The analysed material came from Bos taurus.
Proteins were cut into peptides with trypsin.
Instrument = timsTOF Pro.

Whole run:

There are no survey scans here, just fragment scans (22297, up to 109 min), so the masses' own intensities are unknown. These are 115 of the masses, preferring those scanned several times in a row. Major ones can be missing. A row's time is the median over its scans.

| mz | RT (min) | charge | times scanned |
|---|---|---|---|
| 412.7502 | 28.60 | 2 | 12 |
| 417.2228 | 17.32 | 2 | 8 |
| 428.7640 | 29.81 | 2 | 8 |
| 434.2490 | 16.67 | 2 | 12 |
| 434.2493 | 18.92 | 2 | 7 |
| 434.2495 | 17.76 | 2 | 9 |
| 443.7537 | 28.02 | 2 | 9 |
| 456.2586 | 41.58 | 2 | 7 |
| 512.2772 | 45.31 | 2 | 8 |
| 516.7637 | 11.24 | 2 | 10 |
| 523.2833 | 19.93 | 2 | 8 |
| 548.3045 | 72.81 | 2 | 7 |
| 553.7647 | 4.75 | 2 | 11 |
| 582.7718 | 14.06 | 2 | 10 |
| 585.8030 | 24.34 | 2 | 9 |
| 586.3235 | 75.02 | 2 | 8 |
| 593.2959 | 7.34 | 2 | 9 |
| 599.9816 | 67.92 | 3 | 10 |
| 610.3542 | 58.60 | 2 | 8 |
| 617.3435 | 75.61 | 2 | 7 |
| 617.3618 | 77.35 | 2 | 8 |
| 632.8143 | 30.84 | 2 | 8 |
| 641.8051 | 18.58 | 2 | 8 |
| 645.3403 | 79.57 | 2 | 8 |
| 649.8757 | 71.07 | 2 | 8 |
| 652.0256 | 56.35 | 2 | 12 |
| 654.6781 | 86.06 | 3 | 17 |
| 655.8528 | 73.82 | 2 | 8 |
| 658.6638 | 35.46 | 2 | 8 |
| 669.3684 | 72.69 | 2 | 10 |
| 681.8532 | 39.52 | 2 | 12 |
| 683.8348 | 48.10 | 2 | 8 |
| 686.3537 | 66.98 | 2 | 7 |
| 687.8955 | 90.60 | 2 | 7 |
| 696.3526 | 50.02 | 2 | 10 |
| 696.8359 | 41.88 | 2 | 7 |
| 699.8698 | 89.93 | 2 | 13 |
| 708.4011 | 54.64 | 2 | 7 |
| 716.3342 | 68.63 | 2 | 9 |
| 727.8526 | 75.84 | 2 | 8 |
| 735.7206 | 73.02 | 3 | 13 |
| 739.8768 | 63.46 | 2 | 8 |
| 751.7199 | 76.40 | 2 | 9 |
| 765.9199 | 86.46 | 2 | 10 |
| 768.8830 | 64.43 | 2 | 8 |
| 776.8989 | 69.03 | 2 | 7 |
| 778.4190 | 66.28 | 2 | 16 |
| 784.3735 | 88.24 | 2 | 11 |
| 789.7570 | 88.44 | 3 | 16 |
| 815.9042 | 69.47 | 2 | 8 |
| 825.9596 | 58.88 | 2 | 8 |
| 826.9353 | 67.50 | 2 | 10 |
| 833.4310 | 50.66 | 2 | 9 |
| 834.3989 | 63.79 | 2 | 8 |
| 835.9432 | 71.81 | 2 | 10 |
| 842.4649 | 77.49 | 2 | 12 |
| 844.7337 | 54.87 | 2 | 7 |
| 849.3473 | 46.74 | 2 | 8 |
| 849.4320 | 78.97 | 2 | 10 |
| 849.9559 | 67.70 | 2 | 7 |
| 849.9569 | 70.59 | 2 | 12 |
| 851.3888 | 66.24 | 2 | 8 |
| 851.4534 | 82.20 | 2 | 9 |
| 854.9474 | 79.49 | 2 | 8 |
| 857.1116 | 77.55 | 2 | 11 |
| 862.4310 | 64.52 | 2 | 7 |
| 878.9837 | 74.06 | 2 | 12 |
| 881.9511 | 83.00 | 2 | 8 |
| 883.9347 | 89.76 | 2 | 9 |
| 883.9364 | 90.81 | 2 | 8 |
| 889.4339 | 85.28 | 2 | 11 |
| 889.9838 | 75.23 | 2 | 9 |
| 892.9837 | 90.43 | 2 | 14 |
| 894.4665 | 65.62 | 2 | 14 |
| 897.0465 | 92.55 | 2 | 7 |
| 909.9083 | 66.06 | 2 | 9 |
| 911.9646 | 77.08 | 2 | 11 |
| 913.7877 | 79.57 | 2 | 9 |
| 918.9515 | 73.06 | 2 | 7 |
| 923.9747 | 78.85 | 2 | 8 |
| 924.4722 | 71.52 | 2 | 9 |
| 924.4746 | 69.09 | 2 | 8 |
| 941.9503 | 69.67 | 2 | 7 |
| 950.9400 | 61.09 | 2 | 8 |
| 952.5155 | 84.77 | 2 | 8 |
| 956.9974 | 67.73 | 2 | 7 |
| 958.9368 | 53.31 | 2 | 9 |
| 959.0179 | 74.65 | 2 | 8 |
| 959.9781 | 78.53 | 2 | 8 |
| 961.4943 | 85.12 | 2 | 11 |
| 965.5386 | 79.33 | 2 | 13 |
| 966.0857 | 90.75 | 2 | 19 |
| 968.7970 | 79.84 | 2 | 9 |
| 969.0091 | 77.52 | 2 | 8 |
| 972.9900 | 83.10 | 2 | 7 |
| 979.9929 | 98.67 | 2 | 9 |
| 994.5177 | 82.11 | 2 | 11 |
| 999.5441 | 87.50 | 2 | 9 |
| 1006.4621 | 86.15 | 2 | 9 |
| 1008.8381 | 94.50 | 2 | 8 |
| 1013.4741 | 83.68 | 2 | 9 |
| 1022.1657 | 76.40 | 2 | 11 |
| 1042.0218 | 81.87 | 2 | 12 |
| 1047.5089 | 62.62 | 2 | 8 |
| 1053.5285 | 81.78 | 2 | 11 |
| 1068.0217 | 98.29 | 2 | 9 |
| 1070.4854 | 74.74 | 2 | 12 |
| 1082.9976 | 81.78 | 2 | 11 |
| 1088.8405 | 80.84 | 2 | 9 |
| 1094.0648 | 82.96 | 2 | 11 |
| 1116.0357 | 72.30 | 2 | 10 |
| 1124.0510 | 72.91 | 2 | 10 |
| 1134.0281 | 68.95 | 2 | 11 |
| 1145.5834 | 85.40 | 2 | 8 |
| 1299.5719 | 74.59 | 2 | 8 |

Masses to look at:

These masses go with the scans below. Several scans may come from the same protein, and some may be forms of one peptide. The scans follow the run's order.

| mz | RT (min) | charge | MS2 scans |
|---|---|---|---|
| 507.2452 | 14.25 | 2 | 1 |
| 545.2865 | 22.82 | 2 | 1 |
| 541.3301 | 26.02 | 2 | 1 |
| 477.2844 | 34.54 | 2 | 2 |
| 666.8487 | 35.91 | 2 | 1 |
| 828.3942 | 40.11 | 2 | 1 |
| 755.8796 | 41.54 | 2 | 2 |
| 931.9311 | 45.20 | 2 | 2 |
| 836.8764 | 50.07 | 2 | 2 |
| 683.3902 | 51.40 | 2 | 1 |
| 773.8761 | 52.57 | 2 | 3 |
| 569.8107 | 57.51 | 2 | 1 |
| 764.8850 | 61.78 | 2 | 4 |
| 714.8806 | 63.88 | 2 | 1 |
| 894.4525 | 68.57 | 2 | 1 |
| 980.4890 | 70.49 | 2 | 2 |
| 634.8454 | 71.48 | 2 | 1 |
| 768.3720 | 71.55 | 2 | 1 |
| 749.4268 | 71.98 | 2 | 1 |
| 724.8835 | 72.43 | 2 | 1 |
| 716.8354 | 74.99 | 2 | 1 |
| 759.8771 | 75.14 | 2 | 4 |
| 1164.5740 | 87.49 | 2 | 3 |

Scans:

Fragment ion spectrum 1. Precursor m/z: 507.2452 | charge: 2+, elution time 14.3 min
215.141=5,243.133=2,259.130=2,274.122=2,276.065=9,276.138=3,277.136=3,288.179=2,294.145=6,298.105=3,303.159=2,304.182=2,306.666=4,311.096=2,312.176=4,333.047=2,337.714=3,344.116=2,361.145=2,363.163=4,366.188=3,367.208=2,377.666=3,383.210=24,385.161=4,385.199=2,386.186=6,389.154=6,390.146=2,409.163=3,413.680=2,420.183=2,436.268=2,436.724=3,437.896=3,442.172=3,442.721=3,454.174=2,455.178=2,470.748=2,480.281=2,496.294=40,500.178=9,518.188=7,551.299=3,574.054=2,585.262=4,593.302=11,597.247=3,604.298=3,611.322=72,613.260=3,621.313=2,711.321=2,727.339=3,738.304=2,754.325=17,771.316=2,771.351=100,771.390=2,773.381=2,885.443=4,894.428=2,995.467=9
Suggested sequence: ELC(cam)DIAHR 0.99
Assignments: 215.141 a2, 243.133 b2, 274.122 LC(cam) internal, 276.065 C(cam)D internal, 312.176 y2, 366.188 y3-NH3, 377.666 y6-NH3++, 383.210 y3, 420.183 b7++, 442.721 y7++, 496.294 y4, 500.178 b4-H2O, 518.188 b4, 611.322 y5, 613.260 b5-H2O, 754.325 y6-NH3, 771.351 y6

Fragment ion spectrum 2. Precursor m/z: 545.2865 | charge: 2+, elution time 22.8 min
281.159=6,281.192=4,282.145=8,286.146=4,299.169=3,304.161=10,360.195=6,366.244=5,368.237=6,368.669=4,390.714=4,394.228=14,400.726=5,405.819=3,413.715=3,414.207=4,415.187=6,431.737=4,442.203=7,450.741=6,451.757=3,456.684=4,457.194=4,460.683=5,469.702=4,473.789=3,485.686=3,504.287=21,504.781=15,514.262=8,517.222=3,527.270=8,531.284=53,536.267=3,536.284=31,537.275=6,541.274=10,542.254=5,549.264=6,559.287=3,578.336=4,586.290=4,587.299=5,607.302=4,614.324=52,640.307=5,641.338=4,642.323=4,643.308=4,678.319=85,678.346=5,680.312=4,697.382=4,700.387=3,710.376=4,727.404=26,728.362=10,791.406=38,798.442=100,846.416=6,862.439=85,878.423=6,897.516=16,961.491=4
Suggested sequence: QVALM(ox)VQER 0.99
Assignments: 281.159 b3-H2O, 282.145 b3-NH3, 286.146 y2-H2O, 299.169 b3, 304.161 y2, 360.195 LM(ox)V internal, 414.207 y3-H2O, 415.187 y3-NH3, 514.262 y4-NH3, 531.284 y4, 536.284 prec-H2O++, 541.274 b5-H2O, 559.287 b5, 614.324 y5-CH4SO, 678.319 y5, 727.404 y6-CH4SO, 791.406 y6, 798.442 y7-CH4SO, 862.439 y7

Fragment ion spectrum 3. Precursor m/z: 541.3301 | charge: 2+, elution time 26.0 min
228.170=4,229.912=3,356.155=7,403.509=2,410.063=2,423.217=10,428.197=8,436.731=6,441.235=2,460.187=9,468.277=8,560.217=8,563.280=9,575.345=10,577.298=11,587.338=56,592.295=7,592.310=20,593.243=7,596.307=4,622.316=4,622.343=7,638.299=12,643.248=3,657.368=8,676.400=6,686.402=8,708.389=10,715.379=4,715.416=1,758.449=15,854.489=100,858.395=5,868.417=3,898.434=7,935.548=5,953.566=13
Suggested sequence: KVPAVPETLK 0.95
Assignments: 228.170 b2, 468.277 b9++, 575.345 b6-NH3, 587.338 y5, 686.402 y6, 854.489 y8, 935.548 b9, 953.566 y9

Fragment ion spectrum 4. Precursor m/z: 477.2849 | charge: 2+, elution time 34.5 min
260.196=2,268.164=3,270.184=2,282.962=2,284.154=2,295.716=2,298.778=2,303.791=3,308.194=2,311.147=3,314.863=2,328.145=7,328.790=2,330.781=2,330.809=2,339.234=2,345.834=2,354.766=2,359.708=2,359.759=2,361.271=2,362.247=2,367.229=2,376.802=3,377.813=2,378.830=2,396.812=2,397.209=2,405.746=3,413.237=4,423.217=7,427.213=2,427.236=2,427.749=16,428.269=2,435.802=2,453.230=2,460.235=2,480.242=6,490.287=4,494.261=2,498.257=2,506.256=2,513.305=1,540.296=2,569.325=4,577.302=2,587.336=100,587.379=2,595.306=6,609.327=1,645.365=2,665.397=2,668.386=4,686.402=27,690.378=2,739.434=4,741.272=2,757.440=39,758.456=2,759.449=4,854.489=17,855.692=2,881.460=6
Against scan 3, this peptide measures about 128.09 Da lighter. Shared peaks include scan 3's y5, y6 and y8.
Suggested sequence: VPAVPETLK 0.99
Assignments: 260.196 y2, 268.164 b3, 328.145 PET internal, 339.234 a4, 367.229 b4, 427.213 VPET internal, 427.749 y8++, 490.287 y4, 569.325 y5-H2O, 587.336 y5, 595.306 PAVPET internal, 668.386 y6-H2O, 686.402 y6, 739.434 y7-H2O, 757.440 y7, 854.489 y8

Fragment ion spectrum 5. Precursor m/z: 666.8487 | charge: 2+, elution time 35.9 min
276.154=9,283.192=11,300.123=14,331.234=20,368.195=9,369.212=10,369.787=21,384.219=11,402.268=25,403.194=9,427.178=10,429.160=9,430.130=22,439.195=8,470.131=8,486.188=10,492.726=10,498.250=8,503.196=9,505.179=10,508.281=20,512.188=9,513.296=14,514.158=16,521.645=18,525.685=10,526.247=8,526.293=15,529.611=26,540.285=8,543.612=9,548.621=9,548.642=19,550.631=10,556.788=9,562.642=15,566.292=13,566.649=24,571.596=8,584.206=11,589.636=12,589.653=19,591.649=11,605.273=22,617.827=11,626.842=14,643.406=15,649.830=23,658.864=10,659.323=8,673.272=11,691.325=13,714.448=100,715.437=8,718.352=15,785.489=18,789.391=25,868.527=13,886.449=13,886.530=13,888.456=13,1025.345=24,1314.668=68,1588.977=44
Suggested sequence: QGNM(ox)TAALQAALK 0.99
Assignments: 331.234 y3, 384.219 AALQ internal, 402.268 y4, 429.160 b4-H2O, 508.281 y10-H2O++, 513.296 y5-NH3, 643.406 y6, 673.272 b7-NH3, 714.448 y7, 785.489 y8, 868.527 y9-H2O, 886.530 y9

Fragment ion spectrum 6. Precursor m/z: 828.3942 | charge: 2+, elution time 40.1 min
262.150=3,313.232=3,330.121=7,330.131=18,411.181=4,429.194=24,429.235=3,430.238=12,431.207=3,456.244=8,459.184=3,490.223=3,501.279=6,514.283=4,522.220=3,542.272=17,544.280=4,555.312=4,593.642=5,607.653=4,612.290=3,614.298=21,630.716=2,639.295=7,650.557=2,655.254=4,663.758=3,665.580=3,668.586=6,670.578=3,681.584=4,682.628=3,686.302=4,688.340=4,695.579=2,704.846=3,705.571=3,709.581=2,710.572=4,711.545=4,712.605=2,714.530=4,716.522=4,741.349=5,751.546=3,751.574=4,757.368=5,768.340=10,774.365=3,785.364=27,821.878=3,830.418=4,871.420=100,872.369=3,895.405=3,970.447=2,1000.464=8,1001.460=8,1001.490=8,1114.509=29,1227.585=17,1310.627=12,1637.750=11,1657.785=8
Suggested sequence: DDVVLNEPSADAPASR 0.99
Assignments: 262.150 y2, 330.131 b3, 411.181 b4-H2O, 429.194 b4, 430.238 y4, 456.244 VLNE internal, 501.279 y5, 514.283 a5, 542.272 b5, 614.298 y12++, 639.295 b6-NH3, 704.846 y14-NH3++, 757.368 a7, 768.340 b7-NH3, 774.365 y8, 785.364 b7, 871.420 y9, 1000.464 y10, 1001.460 y10 isotope, 1114.509 y11, 1227.585 y12

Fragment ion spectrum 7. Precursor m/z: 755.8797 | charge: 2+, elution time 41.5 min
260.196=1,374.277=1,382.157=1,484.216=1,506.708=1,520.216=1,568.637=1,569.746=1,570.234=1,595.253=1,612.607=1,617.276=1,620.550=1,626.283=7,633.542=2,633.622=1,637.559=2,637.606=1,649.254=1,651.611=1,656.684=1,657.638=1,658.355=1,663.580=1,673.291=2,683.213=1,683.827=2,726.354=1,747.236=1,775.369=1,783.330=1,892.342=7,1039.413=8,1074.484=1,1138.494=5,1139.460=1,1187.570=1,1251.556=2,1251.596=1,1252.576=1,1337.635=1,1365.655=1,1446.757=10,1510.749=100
Suggested sequence: RTDM(ox)ENEFVIIK 0.99
Assignments: 260.196 y2, 382.157 b6++, 520.216 b4, 569.746 b9++, 617.276 b10-H2O++, 626.283 b10++, 649.254 b5, 892.342 b7, 1039.413 b8, 1074.484 b9-CH4SO, 1138.494 b9, 1187.570 b10-CH4SO, 1251.556 b10, 1337.635 y11-NH3, 1510.749 prec

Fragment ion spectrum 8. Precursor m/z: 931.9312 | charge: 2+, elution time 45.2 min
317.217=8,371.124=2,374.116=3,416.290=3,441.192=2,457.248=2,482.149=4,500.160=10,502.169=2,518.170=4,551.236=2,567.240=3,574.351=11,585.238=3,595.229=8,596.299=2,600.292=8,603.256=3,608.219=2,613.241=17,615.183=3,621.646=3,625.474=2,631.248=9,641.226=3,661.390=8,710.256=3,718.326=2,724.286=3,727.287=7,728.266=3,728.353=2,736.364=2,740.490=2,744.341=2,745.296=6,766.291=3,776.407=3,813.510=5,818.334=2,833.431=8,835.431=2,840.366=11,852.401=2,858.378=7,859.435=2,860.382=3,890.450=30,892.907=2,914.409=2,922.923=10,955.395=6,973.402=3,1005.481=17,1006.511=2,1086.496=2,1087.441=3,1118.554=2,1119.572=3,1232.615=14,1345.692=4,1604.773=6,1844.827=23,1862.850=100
Suggested sequence: EEDGSLNLDGGDSTGVVAK 0.99
Assignments: 317.217 y3, 374.116 b3, 416.290 y4, 500.160 b5-H2O, 518.170 b5, 574.351 y6, 603.256 a6, 613.241 b6-H2O, 631.248 b6, 661.390 y7, 727.287 b7-H2O, 728.266 b7-NH3, 736.364 y16-H2O++, 745.296 b7, 776.407 y8, 833.431 y9, 840.366 b8-H2O, 858.378 b8, 890.450 y10, 922.923 prec-H2O++, 955.395 b9-H2O, 973.402 b9, 1005.481 y11, 1087.441 b11, 1118.554 y12, 1232.615 y13, 1345.692 y14, 1604.773 y17, 1862.850 prec

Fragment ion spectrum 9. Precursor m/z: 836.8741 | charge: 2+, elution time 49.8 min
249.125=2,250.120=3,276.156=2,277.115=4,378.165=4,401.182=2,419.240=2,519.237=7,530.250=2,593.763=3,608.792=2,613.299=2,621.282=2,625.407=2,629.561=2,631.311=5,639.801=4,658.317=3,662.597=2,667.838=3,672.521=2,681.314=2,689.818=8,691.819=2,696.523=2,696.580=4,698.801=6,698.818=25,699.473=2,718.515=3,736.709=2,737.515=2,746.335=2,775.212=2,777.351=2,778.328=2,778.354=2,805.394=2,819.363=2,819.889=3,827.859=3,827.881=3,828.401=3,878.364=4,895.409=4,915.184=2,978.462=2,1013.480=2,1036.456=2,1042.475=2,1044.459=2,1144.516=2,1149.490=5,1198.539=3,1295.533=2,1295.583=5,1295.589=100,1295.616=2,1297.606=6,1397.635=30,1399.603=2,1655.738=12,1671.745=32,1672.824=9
Suggested sequence: FETPGVM(ox)QFTNEEK 0.99
Assignments: 249.125 a2, 276.156 y2, 277.115 b2, 378.165 b3, 401.182 PGVM(ox) internal, 519.237 y4, 613.299 b6-H2O, 631.311 b6, 689.818 y12-H2O++, 698.818 y12++, 778.354 b7, 827.881 prec-H2O++, 895.409 y7, 1036.456 b9-NH3, 1198.539 y10, 1295.589 y11

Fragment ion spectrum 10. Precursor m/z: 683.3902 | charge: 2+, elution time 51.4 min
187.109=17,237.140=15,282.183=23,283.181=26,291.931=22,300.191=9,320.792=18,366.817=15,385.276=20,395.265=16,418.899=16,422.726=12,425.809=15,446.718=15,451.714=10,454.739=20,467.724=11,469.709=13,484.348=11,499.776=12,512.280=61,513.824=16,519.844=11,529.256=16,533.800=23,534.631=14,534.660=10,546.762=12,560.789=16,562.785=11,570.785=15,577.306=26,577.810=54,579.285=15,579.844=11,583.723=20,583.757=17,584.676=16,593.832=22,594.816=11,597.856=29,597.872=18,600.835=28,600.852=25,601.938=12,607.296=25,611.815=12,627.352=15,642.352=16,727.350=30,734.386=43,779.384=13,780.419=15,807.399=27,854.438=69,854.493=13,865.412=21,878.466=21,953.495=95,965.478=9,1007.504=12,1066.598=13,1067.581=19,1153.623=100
Suggested sequence: LVSIVDNLHVEK 0.90
Assignments: 282.183 b3-H2O, 300.191 b3, 395.265 b4-H2O, 512.280 y4, 533.800 y9++, 577.306 y10++, 854.438 y7, 854.493 b8, 953.495 y8, 1066.598 y9, 1153.623 y10

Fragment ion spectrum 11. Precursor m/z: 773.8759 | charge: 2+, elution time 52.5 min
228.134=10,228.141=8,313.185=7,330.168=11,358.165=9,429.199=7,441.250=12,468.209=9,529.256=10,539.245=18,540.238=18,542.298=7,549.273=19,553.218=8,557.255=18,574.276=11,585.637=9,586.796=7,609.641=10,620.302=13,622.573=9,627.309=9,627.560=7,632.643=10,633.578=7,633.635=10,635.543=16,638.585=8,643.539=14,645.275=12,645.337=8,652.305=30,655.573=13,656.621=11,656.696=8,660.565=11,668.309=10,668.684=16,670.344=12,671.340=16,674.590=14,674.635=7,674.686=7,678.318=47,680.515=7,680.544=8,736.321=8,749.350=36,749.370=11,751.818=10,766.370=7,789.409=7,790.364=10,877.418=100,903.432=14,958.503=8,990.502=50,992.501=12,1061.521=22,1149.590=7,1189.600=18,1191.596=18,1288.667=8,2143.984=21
Suggested sequence: EEVQALQAELTC(cam)R 0.99
Assignments: 228.134 VQ internal, 313.185 QAL internal, 330.168 a3, 358.165 b3, 468.209 b4-H2O, 539.245 b5-H2O, 540.238 b5-NH3, 549.273 y4, 557.255 b5, 586.796 y10-NH3++, 670.344 b6, 678.318 y5, 749.370 y6, 877.418 y7, 990.502 y8, 1061.521 y9, 1189.600 y10, 1288.667 y11

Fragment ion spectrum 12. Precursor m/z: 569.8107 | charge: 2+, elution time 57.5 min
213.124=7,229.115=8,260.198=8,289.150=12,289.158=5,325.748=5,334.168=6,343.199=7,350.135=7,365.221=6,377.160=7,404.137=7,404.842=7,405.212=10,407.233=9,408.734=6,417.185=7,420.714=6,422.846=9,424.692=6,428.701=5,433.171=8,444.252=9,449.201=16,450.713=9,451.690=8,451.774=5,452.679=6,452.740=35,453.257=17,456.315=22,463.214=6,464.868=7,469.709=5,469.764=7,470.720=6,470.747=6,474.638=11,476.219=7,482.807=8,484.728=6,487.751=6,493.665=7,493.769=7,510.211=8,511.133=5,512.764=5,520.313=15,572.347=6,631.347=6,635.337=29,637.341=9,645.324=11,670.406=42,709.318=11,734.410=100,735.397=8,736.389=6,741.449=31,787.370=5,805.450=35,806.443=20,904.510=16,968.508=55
Suggested sequence: AVYAVDLM(ox)LK 0.99
Assignments: 260.198 y2, 405.212 b4, 407.233 y3, 449.201 YAVD internal, 456.315 y4-CH4SO, 520.313 y4, 635.337 y5, 734.410 y6, 741.449 y7-CH4SO, 805.450 y7, 904.510 y8-CH4SO, 968.508 y8

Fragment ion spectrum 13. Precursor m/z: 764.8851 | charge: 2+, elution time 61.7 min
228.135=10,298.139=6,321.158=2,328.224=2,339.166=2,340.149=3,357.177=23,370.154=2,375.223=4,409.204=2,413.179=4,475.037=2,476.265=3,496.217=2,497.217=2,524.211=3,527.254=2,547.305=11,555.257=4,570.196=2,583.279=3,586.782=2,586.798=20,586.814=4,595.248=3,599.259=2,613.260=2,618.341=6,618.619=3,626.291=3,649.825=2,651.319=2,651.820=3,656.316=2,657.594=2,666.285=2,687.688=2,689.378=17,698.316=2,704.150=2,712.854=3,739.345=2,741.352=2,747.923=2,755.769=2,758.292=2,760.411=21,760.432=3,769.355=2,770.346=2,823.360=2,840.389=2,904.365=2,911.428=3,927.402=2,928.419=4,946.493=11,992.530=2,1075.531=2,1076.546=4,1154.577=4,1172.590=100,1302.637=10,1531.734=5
Suggested sequence: NLEPEWAAAATEVK 0.99
Assignments: 228.135 b2, 339.166 b3-H2O, 340.149 b3-NH3, 357.177 b3, 375.223 y3, 413.179 PEW internal, 476.265 y4, 547.305 y5, 555.257 PEWAA internal, 583.279 b5, 586.798 y11++, 618.341 y6, 626.291 PEWAAA internal, 651.319 y12++, 689.378 y7, 741.352 a6, 760.411 y8, 769.355 b6, 823.360 b7-NH3, 840.389 b7, 911.428 b8, 946.493 y9, 1075.531 y10, 1154.577 y11-H2O, 1172.590 y11

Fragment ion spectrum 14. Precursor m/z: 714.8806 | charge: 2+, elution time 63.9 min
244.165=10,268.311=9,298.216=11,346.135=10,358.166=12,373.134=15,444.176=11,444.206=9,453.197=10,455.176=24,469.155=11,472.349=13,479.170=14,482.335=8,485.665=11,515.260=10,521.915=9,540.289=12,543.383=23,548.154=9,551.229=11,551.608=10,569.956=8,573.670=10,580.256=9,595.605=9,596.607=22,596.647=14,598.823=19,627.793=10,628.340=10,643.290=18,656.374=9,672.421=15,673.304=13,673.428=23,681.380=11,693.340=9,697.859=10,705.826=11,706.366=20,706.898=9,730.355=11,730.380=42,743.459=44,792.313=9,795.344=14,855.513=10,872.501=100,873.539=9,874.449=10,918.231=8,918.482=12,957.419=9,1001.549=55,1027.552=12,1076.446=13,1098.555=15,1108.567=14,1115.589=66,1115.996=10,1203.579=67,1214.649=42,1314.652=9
Suggested sequence: VDVNEEAEALIVK 0.99
Assignments: 373.134 NEE internal, 472.349 y4, 543.383 y5, 598.823 y11-H2O++, 672.421 y6, 706.366 prec-NH3++, 743.459 y7, 872.501 y8, 957.419 b9, 1001.549 y9, 1098.555 y10-NH3, 1115.589 y10, 1214.649 y11

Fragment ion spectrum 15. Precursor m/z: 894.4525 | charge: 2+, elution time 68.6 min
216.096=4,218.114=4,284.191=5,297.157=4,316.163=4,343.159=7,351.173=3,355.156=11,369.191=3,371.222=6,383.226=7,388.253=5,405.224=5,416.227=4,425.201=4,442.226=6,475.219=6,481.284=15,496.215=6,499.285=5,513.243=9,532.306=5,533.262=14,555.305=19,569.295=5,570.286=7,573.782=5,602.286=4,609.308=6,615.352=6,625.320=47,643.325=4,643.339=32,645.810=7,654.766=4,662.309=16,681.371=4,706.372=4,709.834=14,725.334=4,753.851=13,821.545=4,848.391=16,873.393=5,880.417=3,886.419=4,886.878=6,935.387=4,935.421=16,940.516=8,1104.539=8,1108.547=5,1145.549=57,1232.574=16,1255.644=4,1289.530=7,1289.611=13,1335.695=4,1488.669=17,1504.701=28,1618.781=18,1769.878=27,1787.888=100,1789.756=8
Suggested sequence: GLLSQGSPLSWEETQR 0.99
Assignments: 216.096 SQ internal, 284.191 b3, 371.222 b4, 481.284 b5-H2O, 499.285 b5, 533.262 y4, 625.320 b7-H2O, 643.339 b7, 662.309 y5, 848.391 y6, 935.421 y7, 940.516 b10, 1145.549 y9, 1232.574 y10, 1255.644 b12, 1289.611 y11, 1504.701 y13, 1787.888 prec

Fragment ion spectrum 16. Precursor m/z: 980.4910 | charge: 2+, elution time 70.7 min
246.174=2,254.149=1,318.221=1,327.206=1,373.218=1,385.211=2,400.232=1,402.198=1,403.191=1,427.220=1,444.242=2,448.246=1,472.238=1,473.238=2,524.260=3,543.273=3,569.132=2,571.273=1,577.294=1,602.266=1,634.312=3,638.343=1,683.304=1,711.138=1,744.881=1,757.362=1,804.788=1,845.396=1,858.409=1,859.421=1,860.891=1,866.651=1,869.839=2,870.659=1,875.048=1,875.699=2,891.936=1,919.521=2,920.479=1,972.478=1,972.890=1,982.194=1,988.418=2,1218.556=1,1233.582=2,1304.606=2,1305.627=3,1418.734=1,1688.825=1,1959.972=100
Suggested sequence: ASLEAAIADAEQRGEMAVK 0.90
Assignments: 254.149 b3-H2O, 444.242 a5, 472.238 b5, 524.260 y9++, 543.273 b6, 577.294 y5, 634.312 y6, 638.343 b7-H2O, 744.881 y14++, 1233.582 y11, 1304.606 y12, 1688.825 y16, 1959.972 prec

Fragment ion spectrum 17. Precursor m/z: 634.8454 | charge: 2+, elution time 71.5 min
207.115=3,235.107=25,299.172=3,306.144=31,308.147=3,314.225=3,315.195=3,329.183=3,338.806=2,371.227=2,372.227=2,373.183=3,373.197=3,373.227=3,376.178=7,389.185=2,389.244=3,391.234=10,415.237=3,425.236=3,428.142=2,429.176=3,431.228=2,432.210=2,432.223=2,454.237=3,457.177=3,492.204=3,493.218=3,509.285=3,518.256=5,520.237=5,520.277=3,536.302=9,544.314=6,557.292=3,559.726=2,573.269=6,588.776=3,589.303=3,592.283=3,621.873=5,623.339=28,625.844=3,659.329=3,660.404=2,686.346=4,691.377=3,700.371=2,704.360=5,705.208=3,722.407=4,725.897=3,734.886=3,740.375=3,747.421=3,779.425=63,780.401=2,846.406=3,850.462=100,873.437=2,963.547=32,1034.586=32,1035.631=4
Suggested sequence: AYALAGVSFEIK 0.99
Assignments: 207.115 a2, 235.107 b2, 306.144 b3, 371.227 y3-H2O, 509.285 y10-NH3++, 536.302 y4, 623.339 y5, 625.844 prec-H2O++, 722.407 y6, 779.425 y7, 850.462 y8, 963.547 y9, 1034.586 y10

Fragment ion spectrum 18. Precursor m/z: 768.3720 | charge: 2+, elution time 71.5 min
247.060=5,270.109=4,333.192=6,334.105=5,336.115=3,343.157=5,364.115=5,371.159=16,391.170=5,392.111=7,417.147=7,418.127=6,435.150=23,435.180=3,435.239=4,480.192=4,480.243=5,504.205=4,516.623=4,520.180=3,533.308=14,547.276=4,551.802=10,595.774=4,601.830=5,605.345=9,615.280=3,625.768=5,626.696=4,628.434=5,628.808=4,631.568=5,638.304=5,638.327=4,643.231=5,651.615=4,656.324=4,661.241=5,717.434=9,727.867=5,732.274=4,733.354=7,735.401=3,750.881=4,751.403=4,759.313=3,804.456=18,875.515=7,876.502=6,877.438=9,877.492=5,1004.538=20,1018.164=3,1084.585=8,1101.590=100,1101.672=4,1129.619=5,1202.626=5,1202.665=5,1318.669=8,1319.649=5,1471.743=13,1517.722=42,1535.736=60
Suggested sequence: AM(ox)DTPEASIASLWK 0.99
Assignments: 270.109 b3-CH4SO, 333.192 y2, 334.105 b3, 364.115 M(ox)DT internal, 417.147 b4-H2O, 435.150 b4, 533.308 y4, 601.830 y11++, 643.231 b6-H2O, 661.241 b6, 717.434 y6, 732.274 b7, 804.456 y7, 875.515 y8, 1004.538 y9, 1084.585 y10-NH3, 1101.590 y10, 1202.626 y11, 1535.736 prec

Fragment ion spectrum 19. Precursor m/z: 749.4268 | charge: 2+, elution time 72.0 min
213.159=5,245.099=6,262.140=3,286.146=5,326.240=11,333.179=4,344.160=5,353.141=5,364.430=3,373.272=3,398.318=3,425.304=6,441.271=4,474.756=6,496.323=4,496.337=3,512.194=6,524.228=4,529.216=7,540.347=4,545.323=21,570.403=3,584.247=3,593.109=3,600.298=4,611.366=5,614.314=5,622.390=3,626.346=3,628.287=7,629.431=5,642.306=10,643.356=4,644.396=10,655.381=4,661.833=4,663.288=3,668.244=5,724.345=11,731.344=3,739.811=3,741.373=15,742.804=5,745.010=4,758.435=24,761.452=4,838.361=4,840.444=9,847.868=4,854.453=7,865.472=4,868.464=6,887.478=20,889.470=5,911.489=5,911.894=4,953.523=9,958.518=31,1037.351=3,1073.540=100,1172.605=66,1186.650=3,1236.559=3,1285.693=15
Suggested sequence: VIIVDAENVLVADK 0.99
Assignments: 213.159 b2, 262.140 y2, 326.240 b3, 333.179 y3, 425.304 b4, 441.271 IIVD internal, 540.347 b5, 545.323 y5, 611.366 b6, 643.356 y12++, 644.396 y6, 758.435 y7, 854.453 b8, 887.478 y8, 953.523 b9, 958.518 y9, 1073.540 y10, 1172.605 y11, 1285.693 y12

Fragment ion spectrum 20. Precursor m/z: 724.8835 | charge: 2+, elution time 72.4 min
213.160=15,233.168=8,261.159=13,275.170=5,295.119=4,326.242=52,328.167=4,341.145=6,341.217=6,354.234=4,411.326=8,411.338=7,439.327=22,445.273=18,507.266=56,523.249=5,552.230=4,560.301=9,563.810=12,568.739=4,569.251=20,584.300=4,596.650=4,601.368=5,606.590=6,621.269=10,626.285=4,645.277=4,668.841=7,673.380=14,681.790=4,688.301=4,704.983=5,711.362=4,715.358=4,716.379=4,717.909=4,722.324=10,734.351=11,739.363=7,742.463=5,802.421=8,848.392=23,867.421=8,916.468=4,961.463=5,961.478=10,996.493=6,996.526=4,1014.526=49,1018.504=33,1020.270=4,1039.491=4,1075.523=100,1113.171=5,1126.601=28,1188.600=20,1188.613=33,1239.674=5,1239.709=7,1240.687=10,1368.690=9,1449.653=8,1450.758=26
Suggested sequence: LFIGGLNLETDEK 0.99
Assignments: 261.159 b2, 341.217 LNL internal, 601.368 b6, 621.269 y5, 734.351 y6, 848.392 y7, 961.478 y8, 1018.504 y9, 1075.523 y10, 1188.613 y11

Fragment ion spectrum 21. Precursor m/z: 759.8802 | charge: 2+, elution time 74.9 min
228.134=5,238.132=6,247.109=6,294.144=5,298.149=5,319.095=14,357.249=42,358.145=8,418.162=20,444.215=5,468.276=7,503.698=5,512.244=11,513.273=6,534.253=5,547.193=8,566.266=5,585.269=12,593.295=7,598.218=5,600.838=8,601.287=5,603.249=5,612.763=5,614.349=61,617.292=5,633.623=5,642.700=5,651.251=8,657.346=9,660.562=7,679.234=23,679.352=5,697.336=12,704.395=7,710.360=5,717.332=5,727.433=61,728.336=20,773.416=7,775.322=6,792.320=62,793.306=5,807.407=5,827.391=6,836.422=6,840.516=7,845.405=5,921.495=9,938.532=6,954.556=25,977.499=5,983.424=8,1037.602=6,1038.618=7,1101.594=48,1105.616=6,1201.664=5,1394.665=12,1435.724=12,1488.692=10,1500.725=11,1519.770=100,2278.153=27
Suggested sequence: (ac)-M(ox)EVM(ox)NLIEQPIK 0.99
Assignments: 228.134 NL internal, 247.109 VM(ox) internal, 319.095 b2, 357.249 y3, 418.162 b3, 468.276 y4-NH3, 547.193 b4-H2O, 600.838 y10++, 614.349 y5, 679.234 b5, 727.433 y6, 792.320 b6, 840.516 y7, 954.556 y8, 1037.602 y9-CH4SO, 1101.594 y9

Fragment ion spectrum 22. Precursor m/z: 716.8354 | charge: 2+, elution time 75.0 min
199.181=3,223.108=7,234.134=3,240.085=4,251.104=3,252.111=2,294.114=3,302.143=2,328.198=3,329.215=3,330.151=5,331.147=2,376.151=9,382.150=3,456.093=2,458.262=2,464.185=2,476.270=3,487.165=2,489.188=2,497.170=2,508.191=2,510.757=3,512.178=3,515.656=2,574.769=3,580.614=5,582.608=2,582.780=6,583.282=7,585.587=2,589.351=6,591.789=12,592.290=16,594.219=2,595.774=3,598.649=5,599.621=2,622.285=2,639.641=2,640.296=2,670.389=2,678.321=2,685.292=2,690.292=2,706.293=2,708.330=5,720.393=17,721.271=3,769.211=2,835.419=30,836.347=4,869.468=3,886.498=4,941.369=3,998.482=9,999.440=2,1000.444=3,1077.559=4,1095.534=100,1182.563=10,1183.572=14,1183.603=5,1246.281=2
Suggested sequence: SYSPYDMLESIK 0.99
Assignments: 223.108 a2, 251.104 b2, 329.215 y3-H2O, 376.151 PYD internal, 458.262 y4-H2O, 476.270 y4, 582.780 y10-H2O++, 583.282 y10-H2O++ isotope, 589.351 y5, 591.789 y10++, 592.290 y10++ isotope, 720.393 y6, 835.419 y7, 998.482 y8, 1095.534 y9, 1182.563 y10, 1183.572 y10 isotope

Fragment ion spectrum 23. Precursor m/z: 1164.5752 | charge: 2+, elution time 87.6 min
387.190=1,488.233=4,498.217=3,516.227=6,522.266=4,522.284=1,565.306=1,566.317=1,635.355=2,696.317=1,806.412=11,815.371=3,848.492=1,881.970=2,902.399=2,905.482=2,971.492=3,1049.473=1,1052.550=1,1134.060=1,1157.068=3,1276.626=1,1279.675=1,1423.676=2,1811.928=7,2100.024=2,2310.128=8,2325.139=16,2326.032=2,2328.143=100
Suggested sequence: VEGTEPTTSFNLFVGNLNFNK 0.99
Assignments: 387.190 b4, 488.233 a5, 498.217 b5-H2O, 516.227 b5, 522.266 y4, 635.355 y5, 696.317 b7-H2O, 806.412 y7, 815.371 b8, 902.399 b9, 905.482 y8, 971.492 y17++, 1049.473 b10, 1052.550 y9, 1276.626 b12, 1279.675 y11, 1423.676 b13, 2100.024 y19, 2328.143 prec

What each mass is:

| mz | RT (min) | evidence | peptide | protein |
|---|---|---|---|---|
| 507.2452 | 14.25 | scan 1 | ELC(cam)DIAHR | ALDOA |
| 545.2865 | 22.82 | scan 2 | QVALM(ox)VQER | ALDH7A1 |
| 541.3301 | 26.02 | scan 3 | KVPAVPETLK | RPL7 |
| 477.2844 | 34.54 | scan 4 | VPAVPETLK | RPL7 |
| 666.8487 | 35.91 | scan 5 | QGNM(ox)TAALQAALK | ARPC5 |
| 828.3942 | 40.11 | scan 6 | DDVVLNEPSADAPASR | a variant or close relative of ITM2B |
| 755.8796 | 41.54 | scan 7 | RTDM(ox)ENEFVIIK | KRT8 (or a close relative) |
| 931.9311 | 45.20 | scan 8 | EEDGSLNLDGGDSTGVVAK | TRIM28 |
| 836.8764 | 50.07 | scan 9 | FETPGVM(ox)QFTNEEK | OGDH |
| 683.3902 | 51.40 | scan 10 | LVSIVDNLHVEK | MYBBP1A |
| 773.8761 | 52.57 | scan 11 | EEVQALQAELTC(cam)R | CCDC186 |
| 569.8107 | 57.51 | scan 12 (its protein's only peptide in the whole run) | AVYAVDLM(ox)LK | TTLL12 (rests on one peptide) |
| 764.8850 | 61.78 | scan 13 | NLEPEWAAAATEVK | PDIA6 |
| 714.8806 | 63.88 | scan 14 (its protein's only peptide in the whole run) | VDVNEEAEALIVK | ABCC1 (rests on one peptide) |
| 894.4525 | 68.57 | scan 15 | GLLSQGSPLSWEETQR | GCLC |
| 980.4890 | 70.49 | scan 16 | ASLEAAIADAEQRGEMAVK | KRT8 (or a close relative) |
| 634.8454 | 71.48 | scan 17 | AYALAGVSFEIK | Uncharacterized protein (F1MF76) |
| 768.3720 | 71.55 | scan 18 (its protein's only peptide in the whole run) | AM(ox)DTPEASIASLWK | Envelope protein syncytin-rum1 (A0ABI0P474) (rests on one peptide) |
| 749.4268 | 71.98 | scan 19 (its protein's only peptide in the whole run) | VIIVDAENVLVADK | DIPK2A (rests on one peptide) |
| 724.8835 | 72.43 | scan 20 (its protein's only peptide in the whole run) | LFIGGLNLETDEK | RBMX (rests on one peptide) |
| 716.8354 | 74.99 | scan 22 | SYSPYDMLESIK | ANXA2 |
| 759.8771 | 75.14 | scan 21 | (ac)-M(ox)EVM(ox)NLIEQPIK | JUP |
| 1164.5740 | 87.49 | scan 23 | VEGTEPTTSFNLFVGNLNFNK | NCL |

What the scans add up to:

- Scans 3 and 4: 2 peptides of Large ribosomal subunit protein uL30 (RPL7, Q58DT1). These scans cover residues 10-19 of its 248 residues.
- Scans 7 and 16: 2 peptides of Keratin, type II cytoskeletal 8 (KRT8, P05786). These scans cover residues 193-204 and 336-354 of its 478 residues.